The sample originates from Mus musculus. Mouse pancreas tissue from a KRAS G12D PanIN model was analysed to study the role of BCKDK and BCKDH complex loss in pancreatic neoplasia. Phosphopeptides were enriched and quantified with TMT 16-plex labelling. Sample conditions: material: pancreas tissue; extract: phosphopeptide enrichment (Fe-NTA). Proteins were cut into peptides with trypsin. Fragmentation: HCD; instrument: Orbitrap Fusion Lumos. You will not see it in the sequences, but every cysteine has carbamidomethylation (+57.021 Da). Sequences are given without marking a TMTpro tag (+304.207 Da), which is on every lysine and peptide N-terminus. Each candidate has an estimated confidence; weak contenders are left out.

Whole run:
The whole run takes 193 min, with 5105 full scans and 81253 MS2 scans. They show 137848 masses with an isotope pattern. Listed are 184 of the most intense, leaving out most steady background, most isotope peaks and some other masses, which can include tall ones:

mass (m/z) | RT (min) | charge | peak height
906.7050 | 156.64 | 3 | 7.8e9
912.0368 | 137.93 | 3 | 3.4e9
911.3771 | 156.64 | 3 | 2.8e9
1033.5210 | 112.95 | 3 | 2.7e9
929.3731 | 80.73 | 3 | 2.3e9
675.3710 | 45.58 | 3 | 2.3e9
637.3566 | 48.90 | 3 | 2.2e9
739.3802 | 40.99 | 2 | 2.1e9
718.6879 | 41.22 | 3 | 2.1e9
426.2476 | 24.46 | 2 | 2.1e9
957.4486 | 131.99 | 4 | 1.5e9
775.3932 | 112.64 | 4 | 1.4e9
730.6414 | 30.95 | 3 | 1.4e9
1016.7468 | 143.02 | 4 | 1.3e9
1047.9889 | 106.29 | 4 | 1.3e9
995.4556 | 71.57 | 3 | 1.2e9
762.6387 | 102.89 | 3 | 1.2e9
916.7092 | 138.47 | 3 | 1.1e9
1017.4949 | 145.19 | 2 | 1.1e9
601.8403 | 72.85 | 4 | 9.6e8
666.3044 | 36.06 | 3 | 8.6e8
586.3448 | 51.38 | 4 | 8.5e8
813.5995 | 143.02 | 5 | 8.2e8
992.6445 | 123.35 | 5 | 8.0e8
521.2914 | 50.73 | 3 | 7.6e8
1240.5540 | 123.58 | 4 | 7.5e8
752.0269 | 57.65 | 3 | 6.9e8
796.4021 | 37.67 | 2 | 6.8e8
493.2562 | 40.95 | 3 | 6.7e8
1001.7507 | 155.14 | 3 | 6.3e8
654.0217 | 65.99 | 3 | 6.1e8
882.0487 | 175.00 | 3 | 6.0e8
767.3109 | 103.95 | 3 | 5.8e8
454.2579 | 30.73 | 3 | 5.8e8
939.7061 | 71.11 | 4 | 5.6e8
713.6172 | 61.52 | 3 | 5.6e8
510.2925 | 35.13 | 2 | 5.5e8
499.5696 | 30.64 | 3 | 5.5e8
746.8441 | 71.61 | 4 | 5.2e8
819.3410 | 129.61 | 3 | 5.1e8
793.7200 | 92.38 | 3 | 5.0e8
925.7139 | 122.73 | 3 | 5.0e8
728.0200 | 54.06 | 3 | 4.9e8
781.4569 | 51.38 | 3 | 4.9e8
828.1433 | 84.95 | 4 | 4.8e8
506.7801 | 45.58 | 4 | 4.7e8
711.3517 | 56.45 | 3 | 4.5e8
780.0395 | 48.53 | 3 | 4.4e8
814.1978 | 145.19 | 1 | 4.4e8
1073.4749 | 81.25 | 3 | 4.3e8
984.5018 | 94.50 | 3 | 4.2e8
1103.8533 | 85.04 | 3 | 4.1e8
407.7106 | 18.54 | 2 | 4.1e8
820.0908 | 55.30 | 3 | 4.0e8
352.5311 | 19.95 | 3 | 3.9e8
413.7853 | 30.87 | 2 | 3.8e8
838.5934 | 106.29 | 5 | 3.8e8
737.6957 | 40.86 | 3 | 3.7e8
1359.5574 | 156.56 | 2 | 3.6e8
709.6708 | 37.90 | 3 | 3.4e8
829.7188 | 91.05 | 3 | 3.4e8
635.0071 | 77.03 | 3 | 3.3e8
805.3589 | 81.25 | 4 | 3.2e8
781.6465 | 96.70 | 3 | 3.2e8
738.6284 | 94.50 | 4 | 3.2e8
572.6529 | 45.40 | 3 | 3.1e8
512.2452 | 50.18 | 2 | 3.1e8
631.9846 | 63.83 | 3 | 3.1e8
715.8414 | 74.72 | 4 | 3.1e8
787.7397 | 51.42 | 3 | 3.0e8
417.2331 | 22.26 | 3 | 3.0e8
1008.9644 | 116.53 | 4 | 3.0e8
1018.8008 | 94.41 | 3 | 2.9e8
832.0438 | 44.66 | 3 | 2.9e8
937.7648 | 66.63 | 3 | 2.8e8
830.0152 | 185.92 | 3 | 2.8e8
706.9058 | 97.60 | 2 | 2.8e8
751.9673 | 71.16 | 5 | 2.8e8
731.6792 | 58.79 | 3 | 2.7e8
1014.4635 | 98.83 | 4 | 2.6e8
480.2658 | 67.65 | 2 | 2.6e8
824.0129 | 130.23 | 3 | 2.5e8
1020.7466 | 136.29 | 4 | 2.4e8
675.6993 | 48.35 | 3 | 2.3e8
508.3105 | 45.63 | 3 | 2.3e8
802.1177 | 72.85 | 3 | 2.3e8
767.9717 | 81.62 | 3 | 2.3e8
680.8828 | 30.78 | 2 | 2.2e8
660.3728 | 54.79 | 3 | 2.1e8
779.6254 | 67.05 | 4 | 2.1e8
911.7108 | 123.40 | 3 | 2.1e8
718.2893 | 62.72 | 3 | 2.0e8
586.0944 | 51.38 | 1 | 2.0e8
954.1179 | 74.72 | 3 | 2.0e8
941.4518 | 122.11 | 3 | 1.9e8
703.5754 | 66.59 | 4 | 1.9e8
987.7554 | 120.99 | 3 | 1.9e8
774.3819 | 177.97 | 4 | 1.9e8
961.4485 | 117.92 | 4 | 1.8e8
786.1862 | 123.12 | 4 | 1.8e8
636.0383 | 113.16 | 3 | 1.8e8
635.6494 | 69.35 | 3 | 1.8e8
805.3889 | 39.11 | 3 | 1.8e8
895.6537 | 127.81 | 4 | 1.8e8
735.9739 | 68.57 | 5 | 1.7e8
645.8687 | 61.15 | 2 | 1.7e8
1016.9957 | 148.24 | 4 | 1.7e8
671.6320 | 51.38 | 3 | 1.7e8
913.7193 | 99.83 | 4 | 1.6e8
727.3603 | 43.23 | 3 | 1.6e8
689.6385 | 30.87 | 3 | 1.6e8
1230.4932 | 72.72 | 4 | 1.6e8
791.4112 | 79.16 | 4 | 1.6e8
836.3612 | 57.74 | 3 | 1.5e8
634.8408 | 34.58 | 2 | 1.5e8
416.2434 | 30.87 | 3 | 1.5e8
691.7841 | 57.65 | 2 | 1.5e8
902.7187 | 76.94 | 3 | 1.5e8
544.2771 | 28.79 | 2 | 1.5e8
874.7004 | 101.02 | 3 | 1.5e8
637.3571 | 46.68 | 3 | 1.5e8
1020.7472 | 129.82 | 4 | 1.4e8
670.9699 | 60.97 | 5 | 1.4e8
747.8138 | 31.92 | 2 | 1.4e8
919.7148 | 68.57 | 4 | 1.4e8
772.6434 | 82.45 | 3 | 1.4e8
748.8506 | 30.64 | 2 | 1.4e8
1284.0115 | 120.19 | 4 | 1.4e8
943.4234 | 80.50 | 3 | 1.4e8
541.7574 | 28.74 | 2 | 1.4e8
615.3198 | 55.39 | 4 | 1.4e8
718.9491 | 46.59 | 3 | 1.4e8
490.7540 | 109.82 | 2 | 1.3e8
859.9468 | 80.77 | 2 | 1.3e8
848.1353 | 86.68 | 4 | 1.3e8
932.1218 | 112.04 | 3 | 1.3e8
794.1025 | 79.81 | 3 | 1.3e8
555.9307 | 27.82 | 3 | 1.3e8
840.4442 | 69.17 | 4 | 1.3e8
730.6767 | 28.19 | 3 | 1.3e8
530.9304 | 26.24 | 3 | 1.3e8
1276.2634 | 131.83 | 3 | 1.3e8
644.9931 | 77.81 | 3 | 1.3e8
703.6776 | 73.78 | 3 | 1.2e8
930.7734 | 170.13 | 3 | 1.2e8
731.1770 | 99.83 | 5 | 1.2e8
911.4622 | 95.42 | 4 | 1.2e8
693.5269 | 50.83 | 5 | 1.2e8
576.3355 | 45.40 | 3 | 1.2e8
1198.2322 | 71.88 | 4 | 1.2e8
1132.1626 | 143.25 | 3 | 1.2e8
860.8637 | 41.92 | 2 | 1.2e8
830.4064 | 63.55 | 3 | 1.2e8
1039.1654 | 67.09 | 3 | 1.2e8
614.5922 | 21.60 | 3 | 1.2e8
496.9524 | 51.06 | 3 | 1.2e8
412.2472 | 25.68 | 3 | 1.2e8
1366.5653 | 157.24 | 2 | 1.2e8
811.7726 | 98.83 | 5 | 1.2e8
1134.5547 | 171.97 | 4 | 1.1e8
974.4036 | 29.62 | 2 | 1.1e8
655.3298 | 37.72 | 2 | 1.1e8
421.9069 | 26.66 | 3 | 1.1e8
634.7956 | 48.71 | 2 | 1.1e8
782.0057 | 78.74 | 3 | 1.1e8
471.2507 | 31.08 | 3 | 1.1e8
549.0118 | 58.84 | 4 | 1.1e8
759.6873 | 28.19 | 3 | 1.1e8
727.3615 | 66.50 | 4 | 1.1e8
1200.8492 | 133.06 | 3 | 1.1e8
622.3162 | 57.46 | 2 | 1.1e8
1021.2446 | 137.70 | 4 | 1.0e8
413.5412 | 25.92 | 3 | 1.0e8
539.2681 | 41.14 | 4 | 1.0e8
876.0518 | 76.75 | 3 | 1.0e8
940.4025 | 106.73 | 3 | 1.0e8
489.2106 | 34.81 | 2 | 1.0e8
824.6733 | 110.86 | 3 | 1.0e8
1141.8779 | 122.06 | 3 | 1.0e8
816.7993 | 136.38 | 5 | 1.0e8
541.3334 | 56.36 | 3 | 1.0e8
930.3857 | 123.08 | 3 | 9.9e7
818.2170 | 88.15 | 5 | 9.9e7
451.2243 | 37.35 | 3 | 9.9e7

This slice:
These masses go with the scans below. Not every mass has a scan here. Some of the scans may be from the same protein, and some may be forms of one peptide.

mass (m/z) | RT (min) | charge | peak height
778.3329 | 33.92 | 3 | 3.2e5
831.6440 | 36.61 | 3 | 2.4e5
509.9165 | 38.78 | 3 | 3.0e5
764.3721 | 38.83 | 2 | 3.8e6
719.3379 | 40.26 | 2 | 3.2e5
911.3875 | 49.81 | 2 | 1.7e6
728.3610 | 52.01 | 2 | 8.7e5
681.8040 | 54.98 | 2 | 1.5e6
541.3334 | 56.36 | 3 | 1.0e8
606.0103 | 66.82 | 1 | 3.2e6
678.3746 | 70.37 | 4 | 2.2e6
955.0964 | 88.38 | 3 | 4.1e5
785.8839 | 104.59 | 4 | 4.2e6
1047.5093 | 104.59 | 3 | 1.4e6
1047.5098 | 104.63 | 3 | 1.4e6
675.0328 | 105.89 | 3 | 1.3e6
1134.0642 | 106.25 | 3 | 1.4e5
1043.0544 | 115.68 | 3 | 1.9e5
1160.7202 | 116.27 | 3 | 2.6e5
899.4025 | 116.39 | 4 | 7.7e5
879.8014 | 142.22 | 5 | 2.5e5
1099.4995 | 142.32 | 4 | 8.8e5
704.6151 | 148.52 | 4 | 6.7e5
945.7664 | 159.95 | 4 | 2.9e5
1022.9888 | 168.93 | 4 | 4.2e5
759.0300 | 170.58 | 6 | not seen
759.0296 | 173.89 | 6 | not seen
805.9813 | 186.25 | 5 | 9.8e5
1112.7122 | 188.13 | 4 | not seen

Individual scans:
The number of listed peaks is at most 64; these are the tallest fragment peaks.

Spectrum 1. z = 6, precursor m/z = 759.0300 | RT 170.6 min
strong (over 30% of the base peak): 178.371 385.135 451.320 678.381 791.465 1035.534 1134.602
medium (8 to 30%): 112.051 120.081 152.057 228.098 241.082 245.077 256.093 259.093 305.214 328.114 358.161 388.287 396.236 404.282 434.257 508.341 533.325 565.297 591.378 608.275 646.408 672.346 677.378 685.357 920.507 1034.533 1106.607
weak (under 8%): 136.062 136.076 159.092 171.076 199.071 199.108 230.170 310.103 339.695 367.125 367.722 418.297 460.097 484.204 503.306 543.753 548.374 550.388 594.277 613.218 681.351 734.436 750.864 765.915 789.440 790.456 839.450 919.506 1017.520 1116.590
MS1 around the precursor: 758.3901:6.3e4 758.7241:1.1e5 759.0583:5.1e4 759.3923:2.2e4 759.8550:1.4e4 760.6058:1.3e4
Annotation: 451.320: y1 | 508.341: y2 | 1034.533: y6 | 920.507: y12++ | 434.257: b1 | 565.297: b2 | 678.381: b3 | 791.465: b4 | 120.081: imm F | 136.076: imm Y | 305.214: whole tag | 1035.534: y6 isotope
Proposed sequence: EMLLHAFEGY[+79.9663]N[+0.9840]VCIFAY[+79.9663]GQTGAGKSYTMMGK via the M+1 peak (0.35); or EMLLHAFEGY[+79.9663]NVCIFAY[+79.9663]GQTGAGKSYTMMGK via the M+2 peak (0.20); or EMLLHAFEGY[+79.9663]NVCIFAY[+79.9663]GQ[+0.9840]TGAGKSYTMMGK via the M+1 peak (0.10); or EMLLHAFEGY[+79.9663]NVCIFAYGQTGAGKS[+79.9663]YTMMGK via the M+2 peak (0.05); or none of these (0.30)

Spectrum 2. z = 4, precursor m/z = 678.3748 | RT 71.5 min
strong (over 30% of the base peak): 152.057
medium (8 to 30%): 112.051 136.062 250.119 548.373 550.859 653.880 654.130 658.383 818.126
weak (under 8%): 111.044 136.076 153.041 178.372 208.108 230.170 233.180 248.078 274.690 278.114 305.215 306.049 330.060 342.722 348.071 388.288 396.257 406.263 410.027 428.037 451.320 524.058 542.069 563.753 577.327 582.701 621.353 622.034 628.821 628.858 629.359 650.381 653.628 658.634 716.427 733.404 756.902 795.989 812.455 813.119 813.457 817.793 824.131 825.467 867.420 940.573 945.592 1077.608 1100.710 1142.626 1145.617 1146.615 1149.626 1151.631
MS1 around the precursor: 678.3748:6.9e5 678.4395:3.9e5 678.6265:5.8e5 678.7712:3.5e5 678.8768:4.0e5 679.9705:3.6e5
Annotation: none made
Proposed sequence: unassigned

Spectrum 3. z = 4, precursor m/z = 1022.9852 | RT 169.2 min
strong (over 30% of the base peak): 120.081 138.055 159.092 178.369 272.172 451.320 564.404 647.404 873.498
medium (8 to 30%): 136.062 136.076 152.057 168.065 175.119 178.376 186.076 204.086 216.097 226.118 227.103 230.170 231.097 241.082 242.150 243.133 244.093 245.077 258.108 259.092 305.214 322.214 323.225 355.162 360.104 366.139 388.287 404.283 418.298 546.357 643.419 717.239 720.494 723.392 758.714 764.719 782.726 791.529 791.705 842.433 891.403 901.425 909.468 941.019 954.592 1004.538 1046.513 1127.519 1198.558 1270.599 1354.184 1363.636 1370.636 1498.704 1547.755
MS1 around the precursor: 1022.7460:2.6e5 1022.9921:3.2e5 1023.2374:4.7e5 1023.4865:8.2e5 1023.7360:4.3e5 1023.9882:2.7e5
Annotation: 451.320: y1 | 564.404: y2 | 720.494: y4 | 791.529: y5 | 954.592: y6 | 418.298: b1 | 546.357: b3 | 647.404: b4 | 873.498: b6 | 1004.538: b7 | 1363.636: b10 | 1547.755: b12 | 360.104: DED internal | 717.239: PEMDED internal | 136.076: imm Y | 159.092: imm W | 305.214: whole tag
Proposed sequence: LGATPEMDEDLAWDS[+79.9663]DNDSSSSSVLQYAGVLK (0.15); or LGATPEMDEDLAWDSDNDS[+79.9663]SSSSVLQYAGVLK (0.15); or LGATPEMDEDLAWDSDNDSS[+79.9663]SSSVLQYAGVLK (0.15); or LGATPEMDEDLAWDSDNDSSS[+79.9663]SSVLQYAGVLK (0.15); or none of these (0.40)
The doubt is over which residue is modified.

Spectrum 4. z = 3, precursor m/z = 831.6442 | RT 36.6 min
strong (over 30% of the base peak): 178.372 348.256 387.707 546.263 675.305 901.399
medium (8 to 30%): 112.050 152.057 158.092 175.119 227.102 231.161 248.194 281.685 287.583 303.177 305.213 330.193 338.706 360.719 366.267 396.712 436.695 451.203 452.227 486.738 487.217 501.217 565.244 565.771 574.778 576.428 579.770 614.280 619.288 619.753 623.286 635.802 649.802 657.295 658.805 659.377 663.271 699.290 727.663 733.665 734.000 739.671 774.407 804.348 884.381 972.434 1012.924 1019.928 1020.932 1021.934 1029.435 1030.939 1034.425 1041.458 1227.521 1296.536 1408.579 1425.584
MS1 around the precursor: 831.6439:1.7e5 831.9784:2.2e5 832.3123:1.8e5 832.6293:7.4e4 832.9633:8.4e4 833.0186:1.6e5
Annotation: 175.119: y1 | 303.177: y3 | 546.263: y6 | 675.305: y7 | 804.348: y8 | 901.399: y9 | 451.203: y9++ | 972.434: y10 | 231.161: b1++ | 436.695: b4++ | 501.217: b5++ | 158.092: y1-NH3 | 657.295: y7-H2O | 884.381: y9-NH3 | 1041.458: y11-H3PO4 | 1227.521: y13-H3PO4 | 659.377: b3-H3PO4 | 330.193: b3-H3PO4++ | 774.407: b4-H3PO4 | 387.707: b4-H3PO4++ | 452.227: b5-H3PO4++ | 227.102: PE internal | 305.213: whole tag
Proposed sequence: RES[+79.9663]DES[+79.9663]GES[+79.9663]APEEGGEGAR (0.98)

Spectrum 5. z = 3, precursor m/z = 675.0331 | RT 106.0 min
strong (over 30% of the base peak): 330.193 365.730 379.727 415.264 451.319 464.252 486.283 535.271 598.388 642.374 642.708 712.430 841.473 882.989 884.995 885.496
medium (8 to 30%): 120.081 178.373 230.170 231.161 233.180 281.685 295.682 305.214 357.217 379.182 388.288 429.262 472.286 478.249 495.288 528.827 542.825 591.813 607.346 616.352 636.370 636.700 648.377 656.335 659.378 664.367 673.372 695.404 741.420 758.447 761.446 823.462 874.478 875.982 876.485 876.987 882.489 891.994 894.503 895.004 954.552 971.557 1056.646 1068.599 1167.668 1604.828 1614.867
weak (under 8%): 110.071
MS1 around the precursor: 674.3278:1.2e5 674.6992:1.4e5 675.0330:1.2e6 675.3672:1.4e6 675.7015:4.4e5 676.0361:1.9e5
Annotation: 451.319: y1 | 598.388: y2 | 712.430: y3 | 841.473: y4 | 954.552: y5 | 1068.599: y6 | 1167.668: y7 | 231.161: b1++ | 295.682: b2++ | 379.182: b3++ | 478.249: b5++ | 535.271: b6++ | 591.813: b7++ | 656.335: b8++ | 695.404: y3-NH3 | 823.462: y4-H2O | 659.378: b3-H3PO4 | 330.193: b3-H3PO4++ | 758.447: b4-H3PO4 | 379.727: b4-H3PO4++ | 429.262: b5-H3PO4++ | 971.557: b6-H3PO4 | 486.283: b6-H3PO4++ | 542.825: b7-H3PO4++ | 607.346: b8-H3PO4++ | 664.367: b9-H3PO4++ | 642.374: prec-H3PO4+++ | 120.081: imm F | 305.214: whole tag | 642.708: prec-H3PO4+++ isotope
Proposed sequence: RES[+79.9663]VVNLENFK (0.99)

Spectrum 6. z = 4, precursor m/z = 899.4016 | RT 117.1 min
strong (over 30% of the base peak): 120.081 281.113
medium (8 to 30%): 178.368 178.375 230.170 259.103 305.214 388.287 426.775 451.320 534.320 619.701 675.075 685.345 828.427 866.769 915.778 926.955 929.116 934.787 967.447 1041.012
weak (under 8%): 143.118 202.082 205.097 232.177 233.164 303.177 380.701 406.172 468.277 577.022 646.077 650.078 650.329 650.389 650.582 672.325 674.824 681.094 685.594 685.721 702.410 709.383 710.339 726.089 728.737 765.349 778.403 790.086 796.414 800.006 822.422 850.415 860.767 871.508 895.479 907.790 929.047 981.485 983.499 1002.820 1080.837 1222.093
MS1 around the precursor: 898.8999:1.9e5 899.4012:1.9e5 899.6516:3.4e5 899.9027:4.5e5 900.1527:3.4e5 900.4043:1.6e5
Annotation: none made
Proposed sequence: not identified

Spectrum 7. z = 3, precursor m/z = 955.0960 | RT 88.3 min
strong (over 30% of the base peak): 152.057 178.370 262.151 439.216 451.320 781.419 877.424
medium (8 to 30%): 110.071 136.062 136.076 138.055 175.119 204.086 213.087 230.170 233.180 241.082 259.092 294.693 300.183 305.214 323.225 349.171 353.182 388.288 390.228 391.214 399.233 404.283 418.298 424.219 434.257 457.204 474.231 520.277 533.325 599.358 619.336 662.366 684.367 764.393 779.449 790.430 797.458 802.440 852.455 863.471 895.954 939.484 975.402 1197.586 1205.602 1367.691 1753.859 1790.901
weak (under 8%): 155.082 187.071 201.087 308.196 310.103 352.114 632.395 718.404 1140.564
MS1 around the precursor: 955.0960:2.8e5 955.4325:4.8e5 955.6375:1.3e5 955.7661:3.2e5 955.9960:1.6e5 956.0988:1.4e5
Annotation: 175.119: y1 | 262.151: y2 | 474.231: y4 | 684.367: y6 | 781.419: y7 | 391.214: y7++ | 852.455: y8 | 939.484: y9 | 1140.564: y11 | 1197.586: y12 | 1367.691: y14 | 1790.901: y19 | 895.954: y19++ | 457.204: y4-NH3 | 764.393: y7-NH3 | 349.171: b3-H3PO4++ | 975.402: b5-H3PO4 | 308.196: PPI internal | 353.182: PPSA internal | 424.219: PPSAA internal | 520.277: PPIPD internal | 305.214: whole tag
Proposed sequence: S[+79.9663]RS[+79.9663]PT[+79.9663]PPSAAGLGSNSAPPIPDSR (0.95)

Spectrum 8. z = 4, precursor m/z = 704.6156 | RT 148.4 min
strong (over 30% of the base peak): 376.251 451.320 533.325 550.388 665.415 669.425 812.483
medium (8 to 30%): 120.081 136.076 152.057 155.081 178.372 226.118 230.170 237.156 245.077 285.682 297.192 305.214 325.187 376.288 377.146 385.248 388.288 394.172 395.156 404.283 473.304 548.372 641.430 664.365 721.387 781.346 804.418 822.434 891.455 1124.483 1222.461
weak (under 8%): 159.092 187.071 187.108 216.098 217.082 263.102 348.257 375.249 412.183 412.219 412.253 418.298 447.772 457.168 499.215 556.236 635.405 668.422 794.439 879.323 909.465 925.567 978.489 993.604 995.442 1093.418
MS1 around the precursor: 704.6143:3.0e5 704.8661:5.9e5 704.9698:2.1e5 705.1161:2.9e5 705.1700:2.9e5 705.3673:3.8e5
Annotation: 451.320: y1 | 550.388: y2 | 665.415: y3 | 812.483: y4 | 925.567: y5 | 376.251: b1 | 473.304: b2 | 669.425: b4 | 993.604: b8 | 348.257: a1 | 641.430: a4 | 155.081: PG internal | 187.071: GE internal | 217.082: DE-CO internal | 226.118: PGA internal | 245.077: DE internal | 263.102: FD internal | 325.187: VPGA internal | 120.081: imm F | 305.214: whole tag
Proposed sequence: APPVPGAVS[+79.9663]GGSGEVDELFDVK (0.45); or APPVPGAVSGGS[+79.9663]GEVDELFDVK (0.45)
The doubt is over which residue is modified.

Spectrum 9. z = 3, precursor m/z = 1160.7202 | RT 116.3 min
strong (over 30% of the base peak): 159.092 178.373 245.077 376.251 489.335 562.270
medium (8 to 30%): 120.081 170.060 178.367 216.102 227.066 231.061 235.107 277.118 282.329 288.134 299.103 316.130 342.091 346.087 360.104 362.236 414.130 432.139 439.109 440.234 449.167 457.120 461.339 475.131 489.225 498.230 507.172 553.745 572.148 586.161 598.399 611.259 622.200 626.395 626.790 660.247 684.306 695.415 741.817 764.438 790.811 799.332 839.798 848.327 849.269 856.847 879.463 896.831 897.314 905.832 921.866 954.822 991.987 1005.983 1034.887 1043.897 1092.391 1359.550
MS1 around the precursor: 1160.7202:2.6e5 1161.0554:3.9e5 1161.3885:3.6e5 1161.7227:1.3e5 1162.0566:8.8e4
Annotation: 449.167: y3 | 376.251: b1 | 489.335: b2 | 626.395: b3 | 660.247: b8++ | 839.798: b11++ | 897.314: b12++ | 954.822: b13++ | 245.077: y2-H2O | 695.415: b4-H3PO4 | 489.225: b6-H3PO4++ | 553.745: b7-H3PO4++ | 611.259: b8-H3PO4++ | 790.811: b11-H3PO4++ | 848.327: b12-H3PO4++ | 905.832: b13-H3PO4++ | 1092.391: b16-H3PO4++ | 461.339: a2 | 598.399: a3 | 231.061: DD internal | 277.118: FE internal | 288.134: EW-CO internal | 316.130: EW internal | 342.091: DED-H2O internal | 346.087: DDD internal | 360.104: DED internal | 475.131: DEDD internal | 507.172: DFED internal | 120.081: imm F | 159.092: imm W
Proposed sequence: AIHS[+79.9663]S[+79.9663]DEDEDDDDEEDFEDDDEWED (0.99)

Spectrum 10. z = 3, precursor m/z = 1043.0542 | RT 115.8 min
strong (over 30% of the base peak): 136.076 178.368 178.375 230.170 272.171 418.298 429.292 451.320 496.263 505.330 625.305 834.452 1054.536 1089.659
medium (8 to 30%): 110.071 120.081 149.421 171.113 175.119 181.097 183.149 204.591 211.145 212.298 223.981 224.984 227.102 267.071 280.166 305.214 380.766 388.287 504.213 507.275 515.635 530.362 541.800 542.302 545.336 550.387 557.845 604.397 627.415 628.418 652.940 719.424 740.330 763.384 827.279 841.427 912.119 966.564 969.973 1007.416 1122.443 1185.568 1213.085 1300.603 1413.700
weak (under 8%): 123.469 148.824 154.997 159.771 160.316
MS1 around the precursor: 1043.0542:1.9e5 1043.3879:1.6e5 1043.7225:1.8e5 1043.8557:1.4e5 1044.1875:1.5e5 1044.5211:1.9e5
Annotation: 175.119: y1 | 272.171: y2 | 496.263: y4 | 625.305: y5 | 740.330: y6 | 418.298: b1 | 505.330: b2 | 604.397: b3 | 719.424: b4 | 834.452: b5 | 1054.536: b7 | 1185.568: b8 | 1300.603: b9 | 110.071: imm H | 136.076: imm Y | 305.214: whole tag
Proposed sequence: ISVDDYGMDLNS[+79.9663]DDS[+79.9663]T[+79.9663]DDESHPR (0.85); or none of these (0.15)

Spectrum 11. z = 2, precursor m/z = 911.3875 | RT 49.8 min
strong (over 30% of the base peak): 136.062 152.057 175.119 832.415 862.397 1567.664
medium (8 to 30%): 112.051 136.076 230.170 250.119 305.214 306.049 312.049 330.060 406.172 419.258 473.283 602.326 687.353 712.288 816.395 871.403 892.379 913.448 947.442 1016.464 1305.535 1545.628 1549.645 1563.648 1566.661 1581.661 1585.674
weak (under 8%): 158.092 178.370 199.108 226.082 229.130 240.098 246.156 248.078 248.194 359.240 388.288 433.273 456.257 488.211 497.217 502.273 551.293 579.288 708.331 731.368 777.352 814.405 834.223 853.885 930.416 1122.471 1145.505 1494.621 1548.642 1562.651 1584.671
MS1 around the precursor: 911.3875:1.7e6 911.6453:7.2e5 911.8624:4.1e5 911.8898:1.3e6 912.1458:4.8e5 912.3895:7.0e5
Annotation: 175.119: y1 | 246.156: y2 | 359.240: y3 | 473.283: y4 | 602.326: y5 | 731.368: y6 | 832.415: y7 | 947.442: y8 | 419.258: b1 | 579.288: b2 | 708.331: b3 | 158.092: y1-NH3 | 229.130: y2-NH3 | 456.257: y4-NH3 | 814.405: y7-H2O | 930.416: y8-NH3 | 1016.464: y9-H3PO4 | 1145.505: y10-H3PO4 | 1305.535: y11-H3PO4 | 777.352: b4-H3PO4 | 892.379: b5-H3PO4 | 1122.471: b7-H3PO4 | 551.293: a2 | 862.397: prec-H3PO4++ | 305.214: whole tag
Proposed sequence: NCES[+79.9663]DTEENIAR (0.99)

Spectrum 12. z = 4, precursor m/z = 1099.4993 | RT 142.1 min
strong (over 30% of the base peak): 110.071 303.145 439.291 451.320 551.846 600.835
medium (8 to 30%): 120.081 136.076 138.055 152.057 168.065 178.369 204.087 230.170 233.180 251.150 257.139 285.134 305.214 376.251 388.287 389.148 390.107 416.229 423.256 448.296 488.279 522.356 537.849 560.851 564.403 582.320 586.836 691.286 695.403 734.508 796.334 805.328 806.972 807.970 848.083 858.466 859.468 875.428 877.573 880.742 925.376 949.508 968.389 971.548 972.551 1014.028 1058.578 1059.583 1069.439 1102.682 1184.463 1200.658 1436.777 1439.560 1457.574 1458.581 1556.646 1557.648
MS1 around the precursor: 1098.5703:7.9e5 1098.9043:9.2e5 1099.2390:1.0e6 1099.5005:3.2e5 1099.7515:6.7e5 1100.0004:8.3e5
Annotation: 303.145: y2 | 416.229: y3 | 691.286: y5 | 805.328: y6 | 968.389: y7 | 1069.439: y8 | 1184.463: y9 | 1457.574: y11 | 1556.646: y12 | 376.251: b1 | 488.279: b3++ | 1200.658: b5 | 600.835: b5++ | 285.134: y2-H2O | 1439.560: y11-H2O | 877.573: b3-H3PO4 | 439.291: b3-H3PO4++ | 1102.682: b5-H3PO4 | 551.846: b5-H3PO4++ | 949.508: b12-H3PO4++ | 1014.028: b13-H3PO4++ | 251.150: LH internal | 389.148: CLD internal | 390.107: NCD internal | 110.071: imm H | 120.081: imm F | 136.076: imm Y | 305.214: whole tag | 1458.581: y11 isotope | 1557.648: y12 isotope
Proposed sequence: AKS[+79.9663]PQPPVEEEDEHFDDTVVCLDTYNCDLHF (0.90)

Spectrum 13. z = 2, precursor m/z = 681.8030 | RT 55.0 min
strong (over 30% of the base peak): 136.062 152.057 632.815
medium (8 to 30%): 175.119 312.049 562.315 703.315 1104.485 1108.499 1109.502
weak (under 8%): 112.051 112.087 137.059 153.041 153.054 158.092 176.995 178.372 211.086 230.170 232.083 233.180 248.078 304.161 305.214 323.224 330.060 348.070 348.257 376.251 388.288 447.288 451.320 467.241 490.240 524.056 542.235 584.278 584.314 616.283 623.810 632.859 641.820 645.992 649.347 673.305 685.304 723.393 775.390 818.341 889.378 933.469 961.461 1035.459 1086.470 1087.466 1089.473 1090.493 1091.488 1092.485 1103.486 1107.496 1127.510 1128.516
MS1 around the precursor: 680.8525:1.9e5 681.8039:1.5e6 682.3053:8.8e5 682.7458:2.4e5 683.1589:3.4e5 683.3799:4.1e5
Annotation: 175.119: y1 | 304.161: y2 | 490.240: y3 | 376.251: b1 | 447.288: b2 | 562.315: b3 | 649.347: b4 | 158.092: y1-NH3 | 616.283: y5-H3PO4 | 703.315: y6-H3PO4 | 818.341: y7-H3PO4 | 889.378: y8-H3PO4 | 775.390: b6-H3PO4 | 961.461: b7-H3PO4 | 348.257: a1 | 632.815: prec-H3PO4++ | 112.087: imm R-NH3 | 305.214: whole tag
Proposed sequence: AADSGS[+79.9663]WER (0.98)

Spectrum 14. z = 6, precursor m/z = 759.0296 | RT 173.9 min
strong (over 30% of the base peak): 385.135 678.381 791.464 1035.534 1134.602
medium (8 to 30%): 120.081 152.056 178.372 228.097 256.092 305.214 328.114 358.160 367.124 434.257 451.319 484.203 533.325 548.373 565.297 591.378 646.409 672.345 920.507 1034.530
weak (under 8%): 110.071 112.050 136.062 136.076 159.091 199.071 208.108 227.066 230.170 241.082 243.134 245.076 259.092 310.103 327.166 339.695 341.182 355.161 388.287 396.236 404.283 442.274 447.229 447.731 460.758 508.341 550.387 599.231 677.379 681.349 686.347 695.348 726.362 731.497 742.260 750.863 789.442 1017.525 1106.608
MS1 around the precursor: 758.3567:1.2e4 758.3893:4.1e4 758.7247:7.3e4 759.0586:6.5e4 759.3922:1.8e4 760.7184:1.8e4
Annotation: 451.319: y1 | 508.341: y2 | 1034.530: y6 | 920.507: y12++ | 434.257: b1 | 565.297: b2 | 678.381: b3 | 791.464: b4 | 110.071: imm H | 120.081: imm F | 136.076: imm Y | 305.214: whole tag | 1035.534: y6 isotope
Proposed sequence: EMLLHAFEGY[+79.9663]N[+0.9840]VCIFAY[+79.9663]GQTGAGKSYTMMGK via the M+1 peak (0.55); or EMLLHAFEGY[+79.9663]NVCIFAY[+79.9663]GQTGAGKSYTMMGK via the M+2 peak (0.15); or EMLLHAFEGY[+79.9663]NVCIFAY[+79.9663]GQ[+0.9840]TGAGKSYTMMGK via the M+1 peak (0.15); or none of these (0.15)
A deamidated peptide is hard to tell from a heavier isotope of the unmodified one.

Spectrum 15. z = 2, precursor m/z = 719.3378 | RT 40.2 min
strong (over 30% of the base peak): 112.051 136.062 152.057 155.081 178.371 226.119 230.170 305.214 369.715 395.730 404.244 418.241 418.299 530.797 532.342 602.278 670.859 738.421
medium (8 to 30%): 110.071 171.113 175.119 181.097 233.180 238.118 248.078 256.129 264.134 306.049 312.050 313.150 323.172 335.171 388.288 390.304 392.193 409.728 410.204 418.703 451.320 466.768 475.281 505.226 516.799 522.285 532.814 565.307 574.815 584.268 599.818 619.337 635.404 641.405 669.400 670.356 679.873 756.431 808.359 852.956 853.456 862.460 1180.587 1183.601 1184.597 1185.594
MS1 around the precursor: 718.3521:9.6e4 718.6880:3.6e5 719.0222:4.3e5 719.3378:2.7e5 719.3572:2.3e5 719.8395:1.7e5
Annotation: 505.226: y5 | 602.278: y6 | 418.299: b1 | 532.342: b2 | 669.400: b3 | 584.268: y6-H2O | 808.359: y8-H3PO4 | 738.421: b4-H3PO4 | 418.241: b5-H3PO4++ | 466.768: b6-H3PO4++ | 530.797: b7-H3PO4++ | 390.304: a1 | 641.405: a3 | 670.356: prec-H3PO4++ | 313.150: PQS internal | 323.172: PPQ internal | 410.204: PPQS internal | 110.071: imm H | 305.214: whole tag
Proposed sequence: LNHS[+79.9663]PPQSSS (0.99)

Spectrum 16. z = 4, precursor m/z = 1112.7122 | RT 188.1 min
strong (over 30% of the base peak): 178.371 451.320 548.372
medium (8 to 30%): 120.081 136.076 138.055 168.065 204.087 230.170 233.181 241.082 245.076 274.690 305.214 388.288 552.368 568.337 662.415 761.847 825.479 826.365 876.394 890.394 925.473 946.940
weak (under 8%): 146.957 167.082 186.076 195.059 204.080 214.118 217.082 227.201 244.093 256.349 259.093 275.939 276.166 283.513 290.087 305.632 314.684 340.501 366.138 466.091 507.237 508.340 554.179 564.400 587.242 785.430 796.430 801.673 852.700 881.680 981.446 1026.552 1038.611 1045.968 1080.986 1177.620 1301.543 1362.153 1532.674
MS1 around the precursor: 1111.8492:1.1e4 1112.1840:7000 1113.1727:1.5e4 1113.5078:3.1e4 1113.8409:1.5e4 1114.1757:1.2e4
Annotation: 451.320: y1 | 548.372: y2 | 274.690: y2++ | 662.415: y3 | 825.479: y4 | 761.847: b10++ | 826.365: b11++ | 890.394: b12++ | 946.940: b13++ | 981.446: b14-H3PO4++ | 1045.968: b15-H3PO4++ | 136.076: imm Y | 305.214: whole tag
Proposed sequence: TGEEREEEEEEQIS[+79.9663]ES[+79.9663]ES[+79.9663]EDEENEIIYNPK (0.85); or none of these (0.15)

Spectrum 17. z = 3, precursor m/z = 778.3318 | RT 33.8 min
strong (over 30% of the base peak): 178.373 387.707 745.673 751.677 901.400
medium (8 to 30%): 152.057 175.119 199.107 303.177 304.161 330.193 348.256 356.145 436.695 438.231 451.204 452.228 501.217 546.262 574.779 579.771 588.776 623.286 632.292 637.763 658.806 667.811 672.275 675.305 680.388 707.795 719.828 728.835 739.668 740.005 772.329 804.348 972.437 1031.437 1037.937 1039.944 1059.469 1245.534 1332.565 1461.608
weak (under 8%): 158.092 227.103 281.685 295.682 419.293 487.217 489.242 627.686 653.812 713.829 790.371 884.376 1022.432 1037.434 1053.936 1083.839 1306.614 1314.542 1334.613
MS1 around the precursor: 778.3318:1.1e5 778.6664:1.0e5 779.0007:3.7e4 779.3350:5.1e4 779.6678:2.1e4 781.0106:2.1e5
Against scan 4, the neutral mass is about 159.94 Da lighter. Shared peaks include that scan's y1, y3, y6, y7, y8, y9, y9++ and y10.
Annotation: 175.119: y1 | 303.177: y3 | 489.242: y5 | 546.262: y6 | 675.305: y7 | 804.348: y8 | 901.400: y9 | 451.204: y9++ | 972.437: y10 | 1059.469: y11 | 1245.534: y13 | 1332.565: y14 | 1461.608: y15 | 295.682: b2++ | 436.695: b4++ | 501.217: b5++ | 637.763: b8++ | 158.092: y1-NH3 | 884.376: y9-NH3 | 330.193: b3-H3PO4++ | 387.707: b4-H3PO4++ | 452.228: b5-H3PO4++ | 588.776: b8-H3PO4++ | 632.292: b9-H3PO4++ | 672.275: b9-H2O++ | 1334.613: b10-H3PO4 | 667.811: b10-H3PO4++ | 707.795: b10-H2O++ | 745.673: prec-H3PO4+++ | 772.329: prec-H2O+++ | 199.107: PE-CO internal | 227.103: PE internal | 356.145: PEE internal
Proposed sequence: RES[+79.9663]DESGESAPEEGGEGAR (0.99)

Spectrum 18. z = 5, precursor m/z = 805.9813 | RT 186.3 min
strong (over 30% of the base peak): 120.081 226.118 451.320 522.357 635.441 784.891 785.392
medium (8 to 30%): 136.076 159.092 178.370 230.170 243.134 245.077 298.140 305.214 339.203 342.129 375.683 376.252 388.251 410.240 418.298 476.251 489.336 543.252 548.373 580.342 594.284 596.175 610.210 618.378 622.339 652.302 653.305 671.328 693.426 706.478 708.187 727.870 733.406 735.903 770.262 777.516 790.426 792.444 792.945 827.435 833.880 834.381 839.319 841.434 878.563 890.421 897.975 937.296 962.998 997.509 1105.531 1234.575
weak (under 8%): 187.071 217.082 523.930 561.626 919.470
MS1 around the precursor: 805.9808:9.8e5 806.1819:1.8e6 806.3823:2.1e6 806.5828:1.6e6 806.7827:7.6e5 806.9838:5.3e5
Annotation: none made
Proposed sequence: no peptide assigned

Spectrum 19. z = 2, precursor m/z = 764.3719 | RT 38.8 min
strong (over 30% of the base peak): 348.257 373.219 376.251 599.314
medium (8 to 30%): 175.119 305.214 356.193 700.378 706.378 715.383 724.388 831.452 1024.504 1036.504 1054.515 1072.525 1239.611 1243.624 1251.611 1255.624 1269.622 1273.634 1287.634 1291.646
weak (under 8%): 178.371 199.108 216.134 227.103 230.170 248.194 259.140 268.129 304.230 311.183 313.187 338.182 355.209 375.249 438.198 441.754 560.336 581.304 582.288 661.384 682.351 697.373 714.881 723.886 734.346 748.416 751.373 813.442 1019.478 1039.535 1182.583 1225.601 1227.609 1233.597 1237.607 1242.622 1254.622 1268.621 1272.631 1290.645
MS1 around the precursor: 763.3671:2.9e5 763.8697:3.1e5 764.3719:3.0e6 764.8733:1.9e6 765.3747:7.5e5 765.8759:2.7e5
Annotation: 175.119: y1 | 373.219: y3 | 599.314: y5 | 376.251: b1 | 560.336: b3 | 661.384: b4 | 748.416: b5 | 259.140: y2-NH3 | 355.209: y3-H2O | 356.193: y3-NH3 | 581.304: y5-H2O | 582.288: y5-NH3 | 682.351: y6-H3PO4 | 1054.515: y10-H3PO4 | 831.452: b6-H3PO4 | 348.257: a1 | 715.383: prec-H3PO4++ | 199.108: PT internal | 227.103: PE internal | 305.214: whole tag
Proposed sequence: APSTST[+79.9663]PEPTR (0.99)

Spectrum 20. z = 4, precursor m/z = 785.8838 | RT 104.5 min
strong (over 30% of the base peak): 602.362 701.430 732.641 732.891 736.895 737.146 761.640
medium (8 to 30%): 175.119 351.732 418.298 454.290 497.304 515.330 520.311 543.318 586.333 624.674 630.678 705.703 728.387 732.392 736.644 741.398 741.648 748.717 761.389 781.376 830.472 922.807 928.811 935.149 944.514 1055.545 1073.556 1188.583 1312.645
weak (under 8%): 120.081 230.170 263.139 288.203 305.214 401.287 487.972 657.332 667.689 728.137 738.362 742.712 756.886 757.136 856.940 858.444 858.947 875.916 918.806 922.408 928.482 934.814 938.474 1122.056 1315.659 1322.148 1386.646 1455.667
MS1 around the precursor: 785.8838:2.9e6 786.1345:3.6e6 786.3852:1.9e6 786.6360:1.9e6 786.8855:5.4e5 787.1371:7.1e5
Annotation: 175.119: y1 | 288.203: y2 | 401.287: y3 | 515.330: y4 | 602.362: y5 | 701.430: y6 | 830.472: y7 | 944.514: y8 | 1073.556: y9 | 1188.583: y10 | 418.298: b1 | 351.732: b3++ | 454.290: b6+++ | 497.304: b7+++ | 1055.545: y9-H2O | 1386.646: y12-H3PO4 | 761.389: prec-H3PO4++++ | 781.376: prec-H2O++++ | 305.214: whole tag | 761.640: prec-H3PO4++++ isotope
Proposed sequence: LQRPKEES[+79.9663]S[+79.9663]EDENEVSNILR (0.99)

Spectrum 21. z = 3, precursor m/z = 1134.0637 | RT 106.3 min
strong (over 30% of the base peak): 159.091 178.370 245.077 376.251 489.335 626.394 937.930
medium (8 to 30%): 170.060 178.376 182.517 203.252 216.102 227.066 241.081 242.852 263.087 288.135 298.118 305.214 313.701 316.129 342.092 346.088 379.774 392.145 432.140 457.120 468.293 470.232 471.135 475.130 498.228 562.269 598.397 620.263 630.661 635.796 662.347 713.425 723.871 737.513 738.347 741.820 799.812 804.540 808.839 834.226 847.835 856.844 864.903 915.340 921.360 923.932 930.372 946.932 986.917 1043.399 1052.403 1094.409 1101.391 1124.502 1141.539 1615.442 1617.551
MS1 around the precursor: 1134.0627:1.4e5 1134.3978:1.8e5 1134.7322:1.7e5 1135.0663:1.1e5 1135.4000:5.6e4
Against scan 9, this peptide measures about 79.97 Da lighter. The peaks in common include that scan's b1, b2 and b3. Moved by the same mass, divided by the ion's charge: that scan's b8++ to 620.263, b11++ to 799.812.
Annotation: 263.087: y2 | 376.251: b1 | 489.335: b2 | 626.394: b3 | 313.701: b3++ | 713.425: b4 | 498.228: b6++ | 1124.502: b7 | 620.263: b8++ | 799.812: b11++ | 1101.391: b16++ | 245.077: y2-H2O | 1141.539: b8-H3PO4 | 635.796: b9-H3PO4++ | 930.372: b14-H3PO4++ | 1052.403: b16-H3PO4++ | 598.397: a3 | 288.135: EW-CO internal | 298.118: EW-H2O internal | 316.129: EW internal | 346.088: DDD internal | 392.145: EDF internal | 475.130: DEDD internal | 159.091: imm W | 305.214: whole tag
Proposed sequence: AIHSS[+79.9663]DEDEDDDDEEDFEDDDEWED (0.95)

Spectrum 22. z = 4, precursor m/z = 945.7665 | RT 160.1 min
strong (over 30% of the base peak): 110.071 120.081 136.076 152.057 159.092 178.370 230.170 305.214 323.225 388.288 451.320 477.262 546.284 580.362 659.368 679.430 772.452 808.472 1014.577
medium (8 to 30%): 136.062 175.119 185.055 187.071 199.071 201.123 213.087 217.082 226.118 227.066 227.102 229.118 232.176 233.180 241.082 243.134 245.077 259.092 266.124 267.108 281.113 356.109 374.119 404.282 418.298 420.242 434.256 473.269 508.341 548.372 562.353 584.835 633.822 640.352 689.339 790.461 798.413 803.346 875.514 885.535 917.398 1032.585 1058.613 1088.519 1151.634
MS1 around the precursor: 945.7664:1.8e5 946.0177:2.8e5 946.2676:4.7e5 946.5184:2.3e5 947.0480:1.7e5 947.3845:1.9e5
Annotation: 451.320: y1 | 580.362: y2 | 679.430: y3 | 808.472: y4 | 473.269: y5++ | 1058.613: y6 | 434.256: y8+++ | 477.262: b2 | 689.339: b9++ | 562.353: y2-H2O | 790.461: y4-H2O | 546.284: b3-H3PO4 | 659.368: b4-H3PO4 | 772.452: b5-H3PO4 | 885.535: b6-H3PO4 | 1014.577: b7-H3PO4 | 1151.634: b8-H3PO4 | 640.352: b9-H3PO4++ | 201.123: EV-CO internal | 229.118: EV internal | 243.134: LE internal | 266.124: HQ internal | 267.108: EH internal | 110.071: imm H | 159.092: imm W | 305.214: whole tag
Proposed sequence: GDS[+79.9663]LILEHQWELEKLELLHEVEK (0.99)

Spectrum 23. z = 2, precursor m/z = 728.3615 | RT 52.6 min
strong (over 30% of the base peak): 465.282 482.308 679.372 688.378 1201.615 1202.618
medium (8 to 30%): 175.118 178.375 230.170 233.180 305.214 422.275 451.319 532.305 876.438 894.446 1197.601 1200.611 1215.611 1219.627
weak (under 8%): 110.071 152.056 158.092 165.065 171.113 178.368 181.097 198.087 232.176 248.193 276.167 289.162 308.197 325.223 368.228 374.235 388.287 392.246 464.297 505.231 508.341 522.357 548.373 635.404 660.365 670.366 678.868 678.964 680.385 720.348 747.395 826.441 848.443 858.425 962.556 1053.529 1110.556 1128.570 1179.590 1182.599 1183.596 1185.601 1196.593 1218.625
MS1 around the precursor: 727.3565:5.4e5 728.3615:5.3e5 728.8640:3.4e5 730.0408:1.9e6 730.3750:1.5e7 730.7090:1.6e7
Annotation: 175.118: y1 | 482.308: y4 | 826.441: y8 | 392.246: b1 | 158.092: y1-NH3 | 368.228: y3-NH3 | 464.297: y4-H2O | 465.282: y4-NH3 | 680.385: y6-H2O | 532.305: b3-H3PO4 | 660.365: b5-H3PO4 | 747.395: b6-H3PO4 | 876.438: b7-H3PO4 | 679.372: prec-H3PO4++ | 308.197: PPL internal | 305.214: whole tag
Proposed sequence: SAS[+79.9663]GASEPPLR (0.95); or S[+79.9663]ASGASEPPLR (0.05)
The doubt is over which residue is modified.

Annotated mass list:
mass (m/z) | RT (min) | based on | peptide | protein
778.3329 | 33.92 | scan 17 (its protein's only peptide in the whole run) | RES[+79.9663]DESGESAPEEGGEGAR | Atg9a (rests on one peptide)
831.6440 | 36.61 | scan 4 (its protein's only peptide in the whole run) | RES[+79.9663]DES[+79.9663]GES[+79.9663]APEEGGEGAR | Atg9a (rests on one peptide)
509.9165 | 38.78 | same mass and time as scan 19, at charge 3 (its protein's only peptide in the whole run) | APSTST[+79.9663]PEPTR | Enah (rests on one peptide)
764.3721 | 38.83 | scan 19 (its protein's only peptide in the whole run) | APSTST[+79.9663]PEPTR | Enah (rests on one peptide)
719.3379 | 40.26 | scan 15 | LNHS[+79.9663]PPQSSS | Rbm26
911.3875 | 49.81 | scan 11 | NCES[+79.9663]DTEENIAR | Dapk2
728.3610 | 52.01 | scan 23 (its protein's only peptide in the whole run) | SAS[+79.9663]GASEPPLR (site uncertain) | UPF0488 protein C8orf33 homolog (Q3U6N9) (rests on one peptide)
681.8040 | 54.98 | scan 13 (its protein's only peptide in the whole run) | AADSGS[+79.9663]WER | Kazn (rests on one peptide)
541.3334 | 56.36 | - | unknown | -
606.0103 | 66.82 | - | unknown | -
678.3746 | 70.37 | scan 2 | unknown | -
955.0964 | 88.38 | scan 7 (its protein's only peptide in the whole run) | S[+79.9663]RS[+79.9663]PT[+79.9663]PPSAAGLGSNSAPPIPDSR | Cherp (rests on one peptide)
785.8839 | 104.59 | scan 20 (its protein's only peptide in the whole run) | LQRPKEES[+79.9663]S[+79.9663]EDENEVSNILR | Otud4 (rests on one peptide)
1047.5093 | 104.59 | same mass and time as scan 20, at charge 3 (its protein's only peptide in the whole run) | LQRPKEES[+79.9663]S[+79.9663]EDENEVSNILR | Otud4 (rests on one peptide)
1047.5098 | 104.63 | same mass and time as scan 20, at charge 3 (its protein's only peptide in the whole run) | LQRPKEES[+79.9663]S[+79.9663]EDENEVSNILR | Otud4 (rests on one peptide)
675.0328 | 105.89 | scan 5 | RES[+79.9663]VVNLENFK | Dapk2
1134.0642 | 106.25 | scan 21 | AIHSS[+79.9663]DEDEDDDDEEDFEDDDEWED | Wasl
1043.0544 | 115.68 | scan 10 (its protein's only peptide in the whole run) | ISVDDYGMDLNS[+79.9663]DDS[+79.9663]T[+79.9663]DDESHPR | Incenp (rests on one peptide)
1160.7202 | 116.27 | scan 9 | AIHS[+79.9663]S[+79.9663]DEDEDDDDEEDFEDDDEWED | Wasl
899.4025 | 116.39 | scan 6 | unknown | -
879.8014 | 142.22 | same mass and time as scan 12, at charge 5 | AKS[+79.9663]PQPPVEEEDEHFDDTVVCLDTYNCDLHF | Hnrnpu
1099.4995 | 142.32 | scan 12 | AKS[+79.9663]PQPPVEEEDEHFDDTVVCLDTYNCDLHF | Hnrnpu
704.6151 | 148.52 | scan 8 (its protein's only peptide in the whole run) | APPVPGAVS[+79.9663]GGSGEVDELFDVK (site uncertain) | Cope (rests on one peptide)
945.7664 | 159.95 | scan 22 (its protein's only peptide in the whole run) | GDS[+79.9663]LILEHQWELEKLELLHEVEK | Kif1b (rests on one peptide)
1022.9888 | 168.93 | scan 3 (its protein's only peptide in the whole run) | LGATPEMDEDLAWDS[+79.9663]DNDSSSSSVLQYAGVLK (only a guess) | Uncharacterized protein C19orf47 homolog (Q8R3Y5), if the peptide is right (rests on one peptide)
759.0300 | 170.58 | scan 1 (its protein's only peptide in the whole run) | EMLLHAFEGY[+79.9663]N[+0.9840]VCIFAY[+79.9663]GQTGAGKSYTMMGK via the M+1 peak (only a guess) | Kif1b, if the peptide is right (rests on one peptide)
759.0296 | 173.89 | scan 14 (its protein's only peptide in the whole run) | EMLLHAFEGY[+79.9663]N[+0.9840]VCIFAY[+79.9663]GQTGAGKSYTMMGK via the M+1 peak (uncertain) | Kif1b, if the peptide is right (rests on one peptide)
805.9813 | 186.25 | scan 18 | unknown | -
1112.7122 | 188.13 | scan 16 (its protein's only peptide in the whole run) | TGEEREEEEEEQIS[+79.9663]ES[+79.9663]ES[+79.9663]EDEENEIIYNPK | Sf3a3 (rests on one peptide)

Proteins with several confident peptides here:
- Scans 5 and 11: 2 peptides of Death-associated protein kinase 2 (Dapk2, Q8VDF3). These scans cover residues 297-307 and 346-357 of its 370 residues.